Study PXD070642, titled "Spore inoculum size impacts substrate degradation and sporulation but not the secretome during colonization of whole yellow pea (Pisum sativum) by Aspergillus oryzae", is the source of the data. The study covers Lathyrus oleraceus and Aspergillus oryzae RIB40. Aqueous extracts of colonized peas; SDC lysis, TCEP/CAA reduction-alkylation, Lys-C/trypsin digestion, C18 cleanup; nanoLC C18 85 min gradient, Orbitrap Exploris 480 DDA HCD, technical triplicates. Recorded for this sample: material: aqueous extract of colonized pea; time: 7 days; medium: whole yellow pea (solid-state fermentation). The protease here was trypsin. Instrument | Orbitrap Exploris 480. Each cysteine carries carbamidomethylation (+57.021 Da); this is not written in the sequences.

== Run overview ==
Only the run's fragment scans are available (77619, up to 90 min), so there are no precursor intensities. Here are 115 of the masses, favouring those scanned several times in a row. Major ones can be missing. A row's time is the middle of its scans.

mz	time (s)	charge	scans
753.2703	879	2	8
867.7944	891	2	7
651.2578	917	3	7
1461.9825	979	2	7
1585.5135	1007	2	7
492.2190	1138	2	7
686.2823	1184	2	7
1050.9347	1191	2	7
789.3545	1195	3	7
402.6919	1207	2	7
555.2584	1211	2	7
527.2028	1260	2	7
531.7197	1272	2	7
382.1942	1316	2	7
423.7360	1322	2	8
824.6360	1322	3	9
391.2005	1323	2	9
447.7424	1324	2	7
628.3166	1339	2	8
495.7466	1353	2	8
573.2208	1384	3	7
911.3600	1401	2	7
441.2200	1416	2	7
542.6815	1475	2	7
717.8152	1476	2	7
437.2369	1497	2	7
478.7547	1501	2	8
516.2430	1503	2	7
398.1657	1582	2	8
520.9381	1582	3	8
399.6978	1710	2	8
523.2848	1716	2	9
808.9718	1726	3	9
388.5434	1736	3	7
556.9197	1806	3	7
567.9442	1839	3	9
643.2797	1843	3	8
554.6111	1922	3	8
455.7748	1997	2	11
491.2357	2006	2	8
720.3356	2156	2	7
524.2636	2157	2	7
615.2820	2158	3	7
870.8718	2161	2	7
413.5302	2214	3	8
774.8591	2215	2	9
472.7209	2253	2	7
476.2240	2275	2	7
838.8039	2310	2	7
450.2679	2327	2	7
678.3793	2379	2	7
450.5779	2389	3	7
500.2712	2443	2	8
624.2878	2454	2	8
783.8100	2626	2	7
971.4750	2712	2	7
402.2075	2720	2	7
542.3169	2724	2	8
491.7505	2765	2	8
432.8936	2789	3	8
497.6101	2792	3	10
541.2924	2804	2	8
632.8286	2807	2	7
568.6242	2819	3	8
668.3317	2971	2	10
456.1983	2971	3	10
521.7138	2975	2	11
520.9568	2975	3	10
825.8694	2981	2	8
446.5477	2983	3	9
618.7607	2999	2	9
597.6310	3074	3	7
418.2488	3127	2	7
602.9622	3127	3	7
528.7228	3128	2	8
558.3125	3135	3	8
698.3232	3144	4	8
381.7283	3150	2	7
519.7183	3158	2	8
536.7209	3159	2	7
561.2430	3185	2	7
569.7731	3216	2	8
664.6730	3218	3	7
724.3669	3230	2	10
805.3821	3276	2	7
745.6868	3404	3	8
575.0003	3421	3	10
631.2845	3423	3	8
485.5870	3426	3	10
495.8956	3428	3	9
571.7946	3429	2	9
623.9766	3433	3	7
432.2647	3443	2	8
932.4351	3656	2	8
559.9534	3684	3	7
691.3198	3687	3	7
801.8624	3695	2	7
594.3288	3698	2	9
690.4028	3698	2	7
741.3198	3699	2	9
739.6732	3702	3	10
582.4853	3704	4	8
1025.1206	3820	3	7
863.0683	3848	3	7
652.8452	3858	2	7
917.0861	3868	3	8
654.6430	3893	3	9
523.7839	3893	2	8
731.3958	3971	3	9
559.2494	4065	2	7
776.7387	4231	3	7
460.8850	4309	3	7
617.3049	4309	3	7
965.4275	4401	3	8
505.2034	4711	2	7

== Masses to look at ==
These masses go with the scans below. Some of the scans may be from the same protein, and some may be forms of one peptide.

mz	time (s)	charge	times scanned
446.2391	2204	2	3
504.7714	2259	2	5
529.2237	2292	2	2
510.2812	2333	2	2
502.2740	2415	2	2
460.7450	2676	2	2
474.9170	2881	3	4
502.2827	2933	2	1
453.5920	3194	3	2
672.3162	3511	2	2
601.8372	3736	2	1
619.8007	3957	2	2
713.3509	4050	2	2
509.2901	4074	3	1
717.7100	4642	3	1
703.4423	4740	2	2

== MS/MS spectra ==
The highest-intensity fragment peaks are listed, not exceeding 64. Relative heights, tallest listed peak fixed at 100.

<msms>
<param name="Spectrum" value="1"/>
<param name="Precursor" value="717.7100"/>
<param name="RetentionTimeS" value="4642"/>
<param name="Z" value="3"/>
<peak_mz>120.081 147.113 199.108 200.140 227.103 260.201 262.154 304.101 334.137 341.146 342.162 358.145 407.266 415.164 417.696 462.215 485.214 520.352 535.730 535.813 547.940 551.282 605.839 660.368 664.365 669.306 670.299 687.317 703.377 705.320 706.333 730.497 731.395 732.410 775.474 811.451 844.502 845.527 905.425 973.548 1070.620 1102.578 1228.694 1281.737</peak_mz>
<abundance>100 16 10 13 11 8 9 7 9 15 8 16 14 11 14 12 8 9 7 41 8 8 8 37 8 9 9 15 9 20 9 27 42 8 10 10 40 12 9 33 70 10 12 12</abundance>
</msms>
Top hit: QVM(ox)GATTFAGTPENPILFLK
Probability correct: 90%
Source protein: DNA, SC003 (AO090003000638, Q2UKW9)
Fragment annotation: 120.081 (F immonium), 147.113 (y1), 199.108 (int(TP)), 200.140 (a2), 227.103 (int(PE)), 260.201 (y2), 341.146 (int(PEN)), 358.145 (b3-NH3), 407.266 (y3), 415.164 (b4-NH3), 485.214 (b5-H2O), 520.352 (y4), 535.813 (y9^2), 551.282 (int(PENPI)), 605.839 (y11-H2O^2), 664.365 (int(PENPIL)), 687.317 (b7-H2O), 705.320 (b7), 730.497 (y6), 905.425 (b9-H2O), 1070.620 (y9), 1228.694 (y11), 1281.737 (y12-H2O)

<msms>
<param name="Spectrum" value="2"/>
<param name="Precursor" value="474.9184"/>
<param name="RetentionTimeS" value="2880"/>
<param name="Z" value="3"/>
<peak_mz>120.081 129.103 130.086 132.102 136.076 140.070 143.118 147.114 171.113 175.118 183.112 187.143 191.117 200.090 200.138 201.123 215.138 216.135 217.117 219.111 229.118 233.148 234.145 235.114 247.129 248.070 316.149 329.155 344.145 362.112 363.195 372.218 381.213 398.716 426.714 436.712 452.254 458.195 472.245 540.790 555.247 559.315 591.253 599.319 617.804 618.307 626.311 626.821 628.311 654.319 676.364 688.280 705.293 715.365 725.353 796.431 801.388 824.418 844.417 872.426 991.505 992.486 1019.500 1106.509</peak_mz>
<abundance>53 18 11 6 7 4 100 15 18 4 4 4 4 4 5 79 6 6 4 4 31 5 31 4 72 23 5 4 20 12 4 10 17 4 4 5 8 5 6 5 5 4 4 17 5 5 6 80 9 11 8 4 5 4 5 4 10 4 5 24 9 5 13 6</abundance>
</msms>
Top hit: AVGDREPVFAFSK
Probability correct: 99%
Source protein: DNA, SC003 (AO090003000638, Q2UKW9)
Fragment annotation: 120.081 (F immonium), 129.103 (y1-H2O), 130.086 (y1-NH3), 143.118 (a2), 147.114 (y1), 171.113 (b2), 191.117 (int(FA-CO)), 200.138 (a3), 216.135 (y2-H2O), 217.117 (y2-NH3), 219.111 (int(FA)), 234.145 (y2), 329.155 (int(GDR)), 381.213 (y3), 452.254 (y4), 540.790 (y9^2), 599.319 (y5), 617.804 (y11-H2O^2), 618.307 (y11-NH3^2), 626.821 (y11^2), 628.311 (b6), 676.364 (y12^2), 725.353 (b7), 796.431 (a8), 824.418 (b8)

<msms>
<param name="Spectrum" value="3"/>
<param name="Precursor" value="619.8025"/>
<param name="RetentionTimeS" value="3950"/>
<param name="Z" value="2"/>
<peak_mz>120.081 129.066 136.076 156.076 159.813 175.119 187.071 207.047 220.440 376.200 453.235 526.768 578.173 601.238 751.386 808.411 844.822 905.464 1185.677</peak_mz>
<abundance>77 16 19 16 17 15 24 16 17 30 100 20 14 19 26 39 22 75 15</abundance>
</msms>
Top hit: GEFPGPNFFAR
Probability correct: 99%
Source protein: DNA, SC003 (AO090003000638, Q2UKW9)
Fragment annotation: 120.081 (F immonium), 175.119 (y1), 187.071 (b2), 376.200 (y6^2), 453.235 (y8^2), 526.768 (y9^2), 751.386 (y6), 808.411 (y7), 905.464 (y8)

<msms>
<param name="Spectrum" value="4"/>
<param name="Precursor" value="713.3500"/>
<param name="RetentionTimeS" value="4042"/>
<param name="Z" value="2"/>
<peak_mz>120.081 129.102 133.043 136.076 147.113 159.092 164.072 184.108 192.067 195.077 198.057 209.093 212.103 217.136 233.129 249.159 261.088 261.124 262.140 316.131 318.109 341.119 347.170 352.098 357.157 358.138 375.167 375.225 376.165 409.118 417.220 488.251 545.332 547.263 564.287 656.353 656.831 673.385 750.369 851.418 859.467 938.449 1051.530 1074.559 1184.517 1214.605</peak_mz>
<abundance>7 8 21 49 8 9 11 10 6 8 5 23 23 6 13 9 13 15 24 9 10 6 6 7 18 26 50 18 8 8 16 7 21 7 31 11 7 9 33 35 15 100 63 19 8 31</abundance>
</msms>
Top hit: NPYLSTWFGNAR
Probability correct: 99%
Source protein: DNA, SC003 (AO090003000638, Q2UKW9)
Fragment annotation: 120.081 (F immonium), 136.076 (Y immonium), 159.092 (W immonium), 184.108 (a2), 195.077 (b2-NH3), 212.103 (b2), 233.129 (int(PY-CO)), 261.124 (int(PY)), 347.170 (a3), 357.157 (b3-H2O), 358.138 (b3-NH3), 375.167 (b3), 417.220 (y4), 488.251 (b4), 547.263 (y5-NH3), 564.287 (y5), 750.369 (y6), 851.418 (y7), 938.449 (y8), 1051.530 (y9), 1214.605 (y10)

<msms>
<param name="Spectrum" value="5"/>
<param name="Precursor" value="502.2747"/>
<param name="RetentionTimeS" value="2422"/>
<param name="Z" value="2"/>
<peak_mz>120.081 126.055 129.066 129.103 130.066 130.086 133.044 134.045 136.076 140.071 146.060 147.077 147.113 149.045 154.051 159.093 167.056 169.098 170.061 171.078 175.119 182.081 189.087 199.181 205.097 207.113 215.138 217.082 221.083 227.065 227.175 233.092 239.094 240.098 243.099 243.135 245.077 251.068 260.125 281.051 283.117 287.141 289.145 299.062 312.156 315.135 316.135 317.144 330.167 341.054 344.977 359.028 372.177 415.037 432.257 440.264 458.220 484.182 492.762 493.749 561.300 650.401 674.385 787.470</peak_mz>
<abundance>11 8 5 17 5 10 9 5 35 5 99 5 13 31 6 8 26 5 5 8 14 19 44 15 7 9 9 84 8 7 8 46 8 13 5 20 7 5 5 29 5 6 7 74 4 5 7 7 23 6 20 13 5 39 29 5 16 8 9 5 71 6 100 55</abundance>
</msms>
Top hit: SEILESVAR
Probability correct: 99%
Source protein: DNA, SC003 (AO090003000638, Q2UKW9)
Fragment annotation: 175.119 (y1), 189.087 (a2), 217.082 (b2), 312.156 (b3-H2O), 330.167 (b3), 432.257 (y4), 561.300 (y5), 674.385 (y6), 787.470 (y7)

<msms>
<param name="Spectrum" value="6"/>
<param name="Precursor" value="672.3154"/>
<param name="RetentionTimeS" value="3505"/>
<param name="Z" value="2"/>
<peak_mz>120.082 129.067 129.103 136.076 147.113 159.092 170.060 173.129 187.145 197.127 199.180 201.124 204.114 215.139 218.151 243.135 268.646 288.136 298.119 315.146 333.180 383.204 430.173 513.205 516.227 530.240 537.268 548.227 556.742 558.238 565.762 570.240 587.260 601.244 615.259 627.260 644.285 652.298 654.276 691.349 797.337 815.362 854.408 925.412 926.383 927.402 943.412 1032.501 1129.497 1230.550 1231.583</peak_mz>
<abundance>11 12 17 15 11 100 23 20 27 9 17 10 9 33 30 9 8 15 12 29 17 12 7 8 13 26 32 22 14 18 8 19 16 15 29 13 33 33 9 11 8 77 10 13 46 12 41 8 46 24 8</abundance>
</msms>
Top hit: ITWQYDGFDAK
Probability correct: 99%
Source protein: DNA, SC003 (AO090003000638, Q2UKW9)
Fragment annotation: 120.082 (F immonium), 129.103 (y1-H2O), 136.076 (Y immonium), 147.113 (y1), 159.092 (W immonium), 187.145 (a2), 197.127 (b2-H2O), 201.124 (y2-NH3), 215.139 (b2), 218.151 (y2), 288.136 (int(TW)), 315.146 (int(WQ)), 333.180 (y3), 383.204 (b3-H2O), 537.268 (y5), 556.742 (y9-NH3^2), 652.298 (y6), 797.337 (y7-H2O), 815.362 (y7), 925.412 (y8-H2O), 926.383 (y8-NH3), 943.412 (y8), 1129.497 (y9), 1230.550 (y10)

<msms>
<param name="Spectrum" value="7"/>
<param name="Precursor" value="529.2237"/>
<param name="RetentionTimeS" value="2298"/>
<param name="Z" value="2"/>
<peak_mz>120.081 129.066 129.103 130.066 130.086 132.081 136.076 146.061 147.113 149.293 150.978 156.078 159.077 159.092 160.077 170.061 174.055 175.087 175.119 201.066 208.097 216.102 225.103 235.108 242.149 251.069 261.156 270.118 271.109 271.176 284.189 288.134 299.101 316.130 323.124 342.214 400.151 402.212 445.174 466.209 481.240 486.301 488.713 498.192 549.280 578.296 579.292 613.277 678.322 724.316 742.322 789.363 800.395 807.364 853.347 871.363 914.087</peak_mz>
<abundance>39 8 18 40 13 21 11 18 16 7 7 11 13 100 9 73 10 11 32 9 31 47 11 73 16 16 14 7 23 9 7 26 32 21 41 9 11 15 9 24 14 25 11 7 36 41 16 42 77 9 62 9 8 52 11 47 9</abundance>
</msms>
Top hit: WEEFGM(ox)SR
Probability correct: 99%
Source protein: DNA, SC003 (AO090003000638, Q2UKW9)
Fragment annotation: 120.081 (F immonium), 159.092 (W immonium), 175.119 (y1), 288.134 (a2), 316.130 (b2), 402.212 (y4-CH4SO), 445.174 (b3), 466.209 (y4), 549.280 (y5-CH4SO), 613.277 (y5), 678.322 (y6-CH4SO), 724.316 (y6-H2O), 742.322 (y6), 807.364 (y7-CH4SO), 853.347 (y7-H2O), 871.363 (y7)

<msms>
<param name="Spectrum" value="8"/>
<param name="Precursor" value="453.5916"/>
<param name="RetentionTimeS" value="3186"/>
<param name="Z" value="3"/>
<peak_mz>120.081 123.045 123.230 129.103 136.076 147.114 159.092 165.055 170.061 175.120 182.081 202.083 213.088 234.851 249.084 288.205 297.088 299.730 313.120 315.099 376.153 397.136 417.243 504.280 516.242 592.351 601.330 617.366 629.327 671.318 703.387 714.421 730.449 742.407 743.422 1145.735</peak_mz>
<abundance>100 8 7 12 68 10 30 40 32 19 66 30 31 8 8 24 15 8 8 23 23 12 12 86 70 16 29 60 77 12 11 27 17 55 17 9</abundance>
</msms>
Top hit: RETELLLSEIR
Probability correct: 99%
Source protein: DNA, SC003 (AO090003000638, Q2UKW9)
Fragment annotation: 175.120 (y1), 288.205 (y2), 417.243 (y3), 504.280 (y4), 516.242 (b4), 601.330 (a5), 617.366 (y5), 629.327 (b5), 714.421 (a6), 730.449 (y6), 742.407 (b6)

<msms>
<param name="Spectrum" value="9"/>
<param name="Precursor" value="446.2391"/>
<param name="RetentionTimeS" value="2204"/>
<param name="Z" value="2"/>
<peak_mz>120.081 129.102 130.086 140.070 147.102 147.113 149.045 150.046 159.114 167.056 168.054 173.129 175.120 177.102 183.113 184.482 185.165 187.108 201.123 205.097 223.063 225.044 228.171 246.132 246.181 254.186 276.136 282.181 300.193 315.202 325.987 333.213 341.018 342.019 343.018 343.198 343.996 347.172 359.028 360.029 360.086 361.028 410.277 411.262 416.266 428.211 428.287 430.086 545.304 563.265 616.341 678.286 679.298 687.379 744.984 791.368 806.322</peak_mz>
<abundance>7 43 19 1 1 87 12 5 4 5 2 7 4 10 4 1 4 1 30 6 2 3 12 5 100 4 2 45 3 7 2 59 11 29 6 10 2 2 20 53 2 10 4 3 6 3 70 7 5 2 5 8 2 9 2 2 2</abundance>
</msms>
Top hit: GFAAEGALR
Probability correct: 60%
Source protein: DNA, SC003 (AO090003000638, Q2UKW9), if the peptide is right
Fragment annotation: 120.081 (F immonium), 175.120 (y1), 177.102 (a2), 205.097 (b2), 276.136 (b3), 347.172 (b4), 416.266 (y4), 545.304 (y5), 616.341 (y6), 687.379 (y7)

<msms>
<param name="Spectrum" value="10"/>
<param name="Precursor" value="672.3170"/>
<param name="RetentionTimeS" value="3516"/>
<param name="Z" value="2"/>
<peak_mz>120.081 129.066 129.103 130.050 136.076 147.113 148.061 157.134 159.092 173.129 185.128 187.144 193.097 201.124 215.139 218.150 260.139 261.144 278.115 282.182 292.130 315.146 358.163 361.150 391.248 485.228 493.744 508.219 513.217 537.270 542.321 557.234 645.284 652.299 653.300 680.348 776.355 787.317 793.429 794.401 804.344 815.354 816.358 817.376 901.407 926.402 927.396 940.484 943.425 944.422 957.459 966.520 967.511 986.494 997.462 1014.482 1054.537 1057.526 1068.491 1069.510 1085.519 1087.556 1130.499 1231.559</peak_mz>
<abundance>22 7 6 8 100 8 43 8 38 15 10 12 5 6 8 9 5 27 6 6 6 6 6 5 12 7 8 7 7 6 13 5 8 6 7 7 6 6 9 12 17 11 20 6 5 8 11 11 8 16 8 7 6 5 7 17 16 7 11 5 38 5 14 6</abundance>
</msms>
Same precursor as scan 6 and at about the same time. The peaks in common include that scan's b2, y1, y2, y5, y6, y7 and y8.
Top hit: ITWQYDGFDAK
Probability correct: 99%
Source protein: DNA, SC003 (AO090003000638, Q2UKW9)
Fragment annotation: 120.081 (F immonium), 129.103 (y1-H2O), 136.076 (Y immonium), 147.113 (y1), 159.092 (W immonium), 187.144 (a2), 201.124 (y2-NH3), 215.139 (b2), 218.150 (y2), 537.270 (y5), 652.299 (y6), 815.354 (y7), 926.402 (y8-NH3), 943.425 (y8)

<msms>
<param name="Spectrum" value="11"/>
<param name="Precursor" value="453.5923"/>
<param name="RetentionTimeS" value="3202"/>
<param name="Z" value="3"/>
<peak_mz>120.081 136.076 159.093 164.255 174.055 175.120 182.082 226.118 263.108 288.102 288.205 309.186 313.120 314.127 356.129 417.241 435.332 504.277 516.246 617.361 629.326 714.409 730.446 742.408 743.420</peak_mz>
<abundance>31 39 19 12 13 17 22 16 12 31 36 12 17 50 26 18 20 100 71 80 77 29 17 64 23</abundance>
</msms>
The same precursor as scan 8 and at about the same time. Recurring here: scan 8's b5, b6, y1, y2, y3, y4, y5 and y6.
Top hit: RETELLLSEIR
Probability correct: 99%
Source protein: DNA, SC003 (AO090003000638, Q2UKW9)
Fragment annotation: 175.120 (y1), 288.205 (y2), 309.186 (y5^2), 417.241 (y3), 504.277 (y4), 516.246 (b4), 617.361 (y5), 629.326 (b5), 730.446 (y6), 742.408 (b6)

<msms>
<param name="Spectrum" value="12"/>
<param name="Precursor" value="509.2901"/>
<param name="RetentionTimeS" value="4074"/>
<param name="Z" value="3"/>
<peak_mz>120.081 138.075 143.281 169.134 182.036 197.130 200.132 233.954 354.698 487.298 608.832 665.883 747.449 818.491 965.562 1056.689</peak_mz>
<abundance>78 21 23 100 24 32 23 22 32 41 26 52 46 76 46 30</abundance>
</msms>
Top hit: PVIGGHFAFLALQR
Probability correct: 90%
Source protein: DNA, SC003 (AO090003000638, Q2UKW9)
Fragment annotation: 120.081 (F immonium), 169.134 (a2), 197.130 (b2), 354.698 (b7^2), 487.298 (y4), 608.832 (y11^2), 747.449 (y6), 818.491 (y7), 965.562 (y8)

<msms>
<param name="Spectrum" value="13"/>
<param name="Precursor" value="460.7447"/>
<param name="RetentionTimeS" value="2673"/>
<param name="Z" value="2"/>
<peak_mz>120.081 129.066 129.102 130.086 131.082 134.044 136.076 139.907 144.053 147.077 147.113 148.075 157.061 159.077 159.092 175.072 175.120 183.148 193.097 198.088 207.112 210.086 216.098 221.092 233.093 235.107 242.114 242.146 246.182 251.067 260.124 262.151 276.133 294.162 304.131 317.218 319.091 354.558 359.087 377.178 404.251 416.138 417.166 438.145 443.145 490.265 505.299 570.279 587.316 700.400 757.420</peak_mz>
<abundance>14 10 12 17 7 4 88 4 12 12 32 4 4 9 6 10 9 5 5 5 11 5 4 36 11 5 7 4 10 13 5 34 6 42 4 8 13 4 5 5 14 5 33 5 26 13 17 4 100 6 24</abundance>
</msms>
Top hit: YGLPLDSR
Probability correct: 99%
Source protein: DNA, SC003 (AO090003000638, Q2UKW9)
Fragment annotation: 136.076 (Y immonium), 175.120 (y1), 193.097 (a2), 221.092 (b2), 262.151 (y2), 294.162 (y5^2), 377.178 (y3), 490.265 (y4), 587.316 (y5), 700.400 (y6), 757.420 (y7)

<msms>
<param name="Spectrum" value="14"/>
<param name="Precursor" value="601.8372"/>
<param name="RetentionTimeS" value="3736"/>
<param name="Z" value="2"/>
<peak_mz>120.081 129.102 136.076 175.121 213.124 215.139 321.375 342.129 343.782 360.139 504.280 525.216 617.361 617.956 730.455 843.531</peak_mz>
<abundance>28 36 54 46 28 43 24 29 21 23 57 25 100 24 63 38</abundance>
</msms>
Relative to scan 8, the neutral mass is about 156.09 Da lighter. Shared peaks include that scan's y1, y4, y5 and y6.
Top hit: ETELLLSEIR
Probability correct: 99%
Source protein: DNA, SC003 (AO090003000638, Q2UKW9)
Fragment annotation: 175.121 (y1), 342.129 (b3-H2O), 360.139 (b3), 504.280 (y4), 617.361 (y5), 730.455 (y6), 843.531 (y7)

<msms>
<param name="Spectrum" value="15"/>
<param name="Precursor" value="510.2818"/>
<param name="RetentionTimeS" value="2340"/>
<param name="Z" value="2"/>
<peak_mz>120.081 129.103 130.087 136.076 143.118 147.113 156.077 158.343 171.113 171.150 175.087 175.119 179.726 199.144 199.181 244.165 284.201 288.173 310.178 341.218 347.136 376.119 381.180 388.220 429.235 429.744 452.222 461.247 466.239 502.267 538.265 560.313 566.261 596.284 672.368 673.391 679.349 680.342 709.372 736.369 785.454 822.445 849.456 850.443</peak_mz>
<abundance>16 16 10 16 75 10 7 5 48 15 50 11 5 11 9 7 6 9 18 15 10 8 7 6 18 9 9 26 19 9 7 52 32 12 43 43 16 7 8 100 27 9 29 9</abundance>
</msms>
Top hit: GIIGINAM(ox)SK
Probability correct: 99%
Source protein: DNA, SC003 (AO090003000638, Q2UKW9)
Fragment annotation: 129.103 (y1-H2O), 130.087 (y1-NH3), 143.118 (a2), 147.113 (y1), 171.113 (b2), 284.201 (b3), 341.218 (b4), 381.180 (y3), 388.220 (y4-CH4SO), 452.222 (y4), 502.267 (y5-CH4SO), 566.261 (y5), 672.368 (y7-CH4SO), 679.349 (y6), 736.369 (y7), 785.454 (y8-CH4SO), 849.456 (y8)

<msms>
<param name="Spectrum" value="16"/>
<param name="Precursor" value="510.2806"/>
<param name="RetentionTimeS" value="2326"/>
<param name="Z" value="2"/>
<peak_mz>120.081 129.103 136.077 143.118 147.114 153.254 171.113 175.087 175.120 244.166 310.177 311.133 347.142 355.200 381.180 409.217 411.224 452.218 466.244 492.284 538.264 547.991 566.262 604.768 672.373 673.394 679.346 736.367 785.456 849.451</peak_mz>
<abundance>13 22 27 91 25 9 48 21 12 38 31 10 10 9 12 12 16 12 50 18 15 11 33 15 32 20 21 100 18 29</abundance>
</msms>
Same precursor as scan 15 and at about the same time. Shared peaks include scan 15's b2, y1, y3, y4, y5, y6, y7 and y8.
Top hit: GIIGINAM(ox)SK
Probability correct: 99%
Source protein: DNA, SC003 (AO090003000638, Q2UKW9)
Fragment annotation: 129.103 (y1-H2O), 143.118 (a2), 147.114 (y1), 171.113 (b2), 381.180 (y3), 452.218 (y4), 566.262 (y5), 672.373 (y7-CH4SO), 679.346 (y6), 736.367 (y7), 785.456 (y8-CH4SO), 849.451 (y8)

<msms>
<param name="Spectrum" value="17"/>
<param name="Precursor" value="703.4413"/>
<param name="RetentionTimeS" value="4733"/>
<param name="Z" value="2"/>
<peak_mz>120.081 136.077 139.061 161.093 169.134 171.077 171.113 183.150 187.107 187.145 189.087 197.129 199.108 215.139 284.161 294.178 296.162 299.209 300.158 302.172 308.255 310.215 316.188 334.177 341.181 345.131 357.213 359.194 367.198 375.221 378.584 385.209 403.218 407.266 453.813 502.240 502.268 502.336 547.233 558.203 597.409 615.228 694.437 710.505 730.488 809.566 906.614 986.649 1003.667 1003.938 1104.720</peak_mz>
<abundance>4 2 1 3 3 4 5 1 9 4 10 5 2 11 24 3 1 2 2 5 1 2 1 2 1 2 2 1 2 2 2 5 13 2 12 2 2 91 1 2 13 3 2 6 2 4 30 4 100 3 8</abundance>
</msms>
Top hit: STLTPPVLPLIVR
Probability correct: 99%
Source protein: DNA, SC003 (AO090003000638, Q2UKW9)
Fragment annotation: 161.093 (a2), 169.134 (int(PV-CO)), 171.077 (b2-H2O), 171.113 (int(TP-CO)), 187.145 (int(TL-CO)), 189.087 (b2), 197.129 (int(PV)), 199.108 (int(TP)), 215.139 (int(TL)), 284.161 (b3-H2O), 296.162 (int(TPP)), 302.172 (b3), 310.215 (int(PVL)), 316.188 (int(TLT)), 385.209 (b4-H2O), 403.218 (b4), 407.266 (int(PPVL)), 453.813 (y8^2), 502.336 (y9^2), 597.409 (y5), 694.437 (precursor-H2O^2), 710.505 (y6), 809.566 (y7), 906.614 (y8), 986.649 (y9-NH3), 1003.667 (y9), 1104.720 (y10)

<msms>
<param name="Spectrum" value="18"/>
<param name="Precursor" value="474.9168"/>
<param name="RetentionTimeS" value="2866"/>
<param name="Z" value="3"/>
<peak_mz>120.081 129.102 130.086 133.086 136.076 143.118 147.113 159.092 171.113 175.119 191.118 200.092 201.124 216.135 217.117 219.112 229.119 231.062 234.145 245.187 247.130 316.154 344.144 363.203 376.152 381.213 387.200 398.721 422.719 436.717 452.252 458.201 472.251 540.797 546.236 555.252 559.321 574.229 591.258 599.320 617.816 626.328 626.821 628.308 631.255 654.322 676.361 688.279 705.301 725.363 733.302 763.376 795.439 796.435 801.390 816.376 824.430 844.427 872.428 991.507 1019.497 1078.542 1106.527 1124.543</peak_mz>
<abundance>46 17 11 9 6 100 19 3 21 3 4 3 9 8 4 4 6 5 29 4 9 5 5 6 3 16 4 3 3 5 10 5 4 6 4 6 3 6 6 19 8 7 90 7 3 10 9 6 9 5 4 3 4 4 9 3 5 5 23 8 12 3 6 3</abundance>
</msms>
The same precursor as scan 2 and at about the same time. The peaks in common include that scan's y1, y2, y3, y4, y5, y9^2, y11^2 and y12^2.
Top hit: AVGDREPVFAFSK
Probability correct: 99%
Source protein: DNA, SC003 (AO090003000638, Q2UKW9)
Fragment annotation: 120.081 (F immonium), 129.102 (y1-H2O), 130.086 (y1-NH3), 143.118 (a2), 147.113 (y1), 171.113 (b2), 191.118 (int(FA-CO)), 216.135 (y2-H2O), 217.117 (y2-NH3), 219.112 (int(FA)), 234.145 (y2), 363.203 (y3-H2O), 381.213 (y3), 452.252 (y4), 458.201 (int(GDRE)), 540.797 (y9^2), 599.320 (y5), 617.816 (y11-H2O^2), 626.821 (y11^2), 628.308 (b6), 676.361 (y12^2), 725.363 (b7), 795.439 (y7), 796.435 (a8), 824.430 (b8)

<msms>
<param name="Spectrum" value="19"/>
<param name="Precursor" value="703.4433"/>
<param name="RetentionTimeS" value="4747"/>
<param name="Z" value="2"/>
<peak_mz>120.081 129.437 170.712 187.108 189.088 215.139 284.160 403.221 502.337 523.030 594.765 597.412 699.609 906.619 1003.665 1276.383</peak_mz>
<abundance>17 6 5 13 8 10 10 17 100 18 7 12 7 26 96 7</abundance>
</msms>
Same precursor as scan 17 and at about the same time. Shared peaks include scan 17's b2, b4, y5, y8, y9 and y9^2.
Top hit: STLTPPVLPLIVR
Probability correct: 90%
Source protein: DNA, SC003 (AO090003000638, Q2UKW9)
Fragment annotation: 189.088 (b2), 215.139 (int(TL)), 284.160 (b3-H2O), 403.221 (b4), 502.337 (y9^2), 597.412 (y5), 906.619 (y8), 1003.665 (y9)

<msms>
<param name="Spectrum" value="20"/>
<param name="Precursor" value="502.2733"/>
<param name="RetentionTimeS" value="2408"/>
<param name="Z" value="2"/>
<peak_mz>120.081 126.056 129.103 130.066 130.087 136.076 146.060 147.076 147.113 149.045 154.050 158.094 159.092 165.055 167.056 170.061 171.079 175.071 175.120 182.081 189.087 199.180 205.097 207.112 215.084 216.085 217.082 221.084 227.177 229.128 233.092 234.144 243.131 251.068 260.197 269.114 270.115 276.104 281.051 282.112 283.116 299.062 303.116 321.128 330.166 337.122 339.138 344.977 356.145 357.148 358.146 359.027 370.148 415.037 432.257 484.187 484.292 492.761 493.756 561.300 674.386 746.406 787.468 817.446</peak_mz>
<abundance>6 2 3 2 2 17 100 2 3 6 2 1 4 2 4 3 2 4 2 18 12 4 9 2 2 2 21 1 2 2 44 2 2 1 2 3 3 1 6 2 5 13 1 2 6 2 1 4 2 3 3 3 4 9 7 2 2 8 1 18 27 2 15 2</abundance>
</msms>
Same precursor as scan 5 and at about the same time. The peaks in common include scan 5's b2, b3, y1, y4, y5, y6 and y7.
Top hit: SEILESVAR
Probability correct: 99%
Source protein: DNA, SC003 (AO090003000638, Q2UKW9)
Fragment annotation: 158.094 (y1-NH3), 175.120 (y1), 189.087 (a2), 217.082 (b2), 229.128 (y2-NH3), 330.166 (b3), 432.257 (y4), 561.300 (y5), 674.386 (y6), 787.468 (y7)

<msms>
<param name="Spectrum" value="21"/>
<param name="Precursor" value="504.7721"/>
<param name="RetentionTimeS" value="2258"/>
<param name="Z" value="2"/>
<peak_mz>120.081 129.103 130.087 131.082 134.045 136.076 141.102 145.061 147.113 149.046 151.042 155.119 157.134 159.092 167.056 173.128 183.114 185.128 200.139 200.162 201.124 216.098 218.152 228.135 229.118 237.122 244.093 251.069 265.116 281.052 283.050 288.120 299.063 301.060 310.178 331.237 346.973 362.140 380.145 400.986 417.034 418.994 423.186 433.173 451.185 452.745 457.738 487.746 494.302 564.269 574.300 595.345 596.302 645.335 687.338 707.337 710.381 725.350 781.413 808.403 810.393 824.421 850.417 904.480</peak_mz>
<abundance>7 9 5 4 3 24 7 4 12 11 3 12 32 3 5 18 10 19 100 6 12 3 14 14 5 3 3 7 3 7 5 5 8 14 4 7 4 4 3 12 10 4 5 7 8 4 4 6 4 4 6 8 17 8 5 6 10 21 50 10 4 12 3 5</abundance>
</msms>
Top hit: NIADTYIAK
Probability correct: 99%
Source protein: DNA, SC003 (AO090003000638, Q2UKW9)
Fragment annotation: 129.103 (y1-H2O), 130.087 (y1-NH3), 136.076 (Y immonium), 147.113 (y1), 200.139 (a2), 201.124 (y2-NH3), 218.152 (y2), 228.135 (b2), 288.120 (int(ADT)), 331.237 (y3), 362.140 (int(DTY-H2O)), 380.145 (int(DTY)), 451.185 (int(ADTY)), 494.302 (y4), 595.345 (y5), 710.381 (y6), 781.413 (y7)

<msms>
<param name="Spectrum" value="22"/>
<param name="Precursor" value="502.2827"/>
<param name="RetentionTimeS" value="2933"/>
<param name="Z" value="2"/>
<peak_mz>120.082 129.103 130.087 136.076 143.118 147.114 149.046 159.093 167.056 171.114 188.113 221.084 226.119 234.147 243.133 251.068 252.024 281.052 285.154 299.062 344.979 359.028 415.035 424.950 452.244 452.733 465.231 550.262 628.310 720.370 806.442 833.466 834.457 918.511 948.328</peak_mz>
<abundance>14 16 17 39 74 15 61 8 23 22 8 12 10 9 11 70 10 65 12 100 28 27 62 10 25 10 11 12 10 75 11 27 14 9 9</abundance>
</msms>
Against scan 16, this peptide measures about 16.00 Da lighter. Recurring here: that scan's b2 and y1. Moved by the same mass: scan 16's y5 to 550.262, y7 to 720.370, y8 to 833.466.
Top hit: GIIGINAMSK
Probability correct: 99%
Source protein: DNA, SC003 (AO090003000638, Q2UKW9)
Fragment annotation: 129.103 (y1-H2O), 130.087 (y1-NH3), 143.118 (a2), 147.114 (y1), 171.114 (b2), 234.147 (y2), 550.262 (y5), 720.370 (y7), 833.466 (y8)

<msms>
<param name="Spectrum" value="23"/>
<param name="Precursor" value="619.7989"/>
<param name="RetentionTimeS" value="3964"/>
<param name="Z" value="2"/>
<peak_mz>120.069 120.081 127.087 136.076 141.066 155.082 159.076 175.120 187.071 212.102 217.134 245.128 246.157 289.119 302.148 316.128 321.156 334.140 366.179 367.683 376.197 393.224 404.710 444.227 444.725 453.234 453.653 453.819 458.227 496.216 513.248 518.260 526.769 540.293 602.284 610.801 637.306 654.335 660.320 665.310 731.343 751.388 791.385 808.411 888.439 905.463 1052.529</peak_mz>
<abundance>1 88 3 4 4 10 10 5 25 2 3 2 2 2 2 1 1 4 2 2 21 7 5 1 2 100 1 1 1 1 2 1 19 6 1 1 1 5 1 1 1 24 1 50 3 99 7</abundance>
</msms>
The same precursor as scan 3 and at about the same time. Recurring here: that scan's b2, y1, y6, y6^2, y7, y8, y8^2 and y9^2.
Top hit: GEFPGPNFFAR
Probability correct: 99%
Source protein: DNA, SC003 (AO090003000638, Q2UKW9)
Fragment annotation: 120.081 (F immonium), 127.087 (int(PG-CO)), 155.082 (int(PG)), 159.076 (a2), 175.120 (y1), 187.071 (b2), 212.102 (int(PN)), 217.134 (int(FP-CO)), 245.128 (int(FP)), 246.157 (y2), 302.148 (int(FPG)), 316.128 (b3-H2O), 334.140 (b3), 366.179 (int(FFA)), 367.683 (y6-NH3^2), 376.197 (y6^2), 393.224 (y3), 404.710 (y7^2), 444.725 (y8-NH3^2), 453.234 (y8^2), 513.248 (int(PGPNF)), 518.260 (y9-NH3^2), 526.769 (y9^2), 540.293 (y4), 610.801 (precursor-H2O^2), 637.306 (y5-NH3), 654.335 (y5), 751.388 (y6), 791.385 (y7-NH3), 808.411 (y7), 888.439 (y8-NH3), 905.463 (y8), 1052.529 (y9)

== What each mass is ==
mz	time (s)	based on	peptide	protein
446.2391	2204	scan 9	GFAAEGALR (uncertain)	DNA, SC003 (Q2UKW9), if the peptide is right
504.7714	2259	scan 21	NIADTYIAK	DNA, SC003 (Q2UKW9)
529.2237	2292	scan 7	WEEFGM(ox)SR	DNA, SC003 (Q2UKW9)
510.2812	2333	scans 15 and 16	GIIGINAM(ox)SK	DNA, SC003 (Q2UKW9)
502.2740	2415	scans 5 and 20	SEILESVAR	DNA, SC003 (Q2UKW9)
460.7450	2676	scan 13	YGLPLDSR	DNA, SC003 (Q2UKW9)
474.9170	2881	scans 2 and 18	AVGDREPVFAFSK	DNA, SC003 (Q2UKW9)
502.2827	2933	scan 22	GIIGINAMSK	DNA, SC003 (Q2UKW9)
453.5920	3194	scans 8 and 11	RETELLLSEIR	DNA, SC003 (Q2UKW9)
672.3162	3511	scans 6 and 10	ITWQYDGFDAK	DNA, SC003 (Q2UKW9)
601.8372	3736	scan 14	ETELLLSEIR	DNA, SC003 (Q2UKW9)
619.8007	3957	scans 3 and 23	GEFPGPNFFAR	DNA, SC003 (Q2UKW9)
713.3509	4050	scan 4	NPYLSTWFGNAR	DNA, SC003 (Q2UKW9)
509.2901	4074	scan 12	PVIGGHFAFLALQR	DNA, SC003 (Q2UKW9)
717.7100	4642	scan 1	QVM(ox)GATTFAGTPENPILFLK	DNA, SC003 (Q2UKW9)
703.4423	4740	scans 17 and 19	STLTPPVLPLIVR	DNA, SC003 (Q2UKW9)

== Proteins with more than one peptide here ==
- Scans 1, 2, 3, 4, 5, 6, 7, 8, 10, 11, 12, 13, 14, 15, 16, 17, 18, 19, 20, 21, 22 and 23: 14 peptides of DNA, SC003 (AO090003000638, Q2UKW9). These scans cover residues 20-44, 179-189, 202-212, 258-270, 366-385, 581-590, 606-622, 697-704, 726-734 and 755-779 of its 835 residues. Scan 9 may belong here too.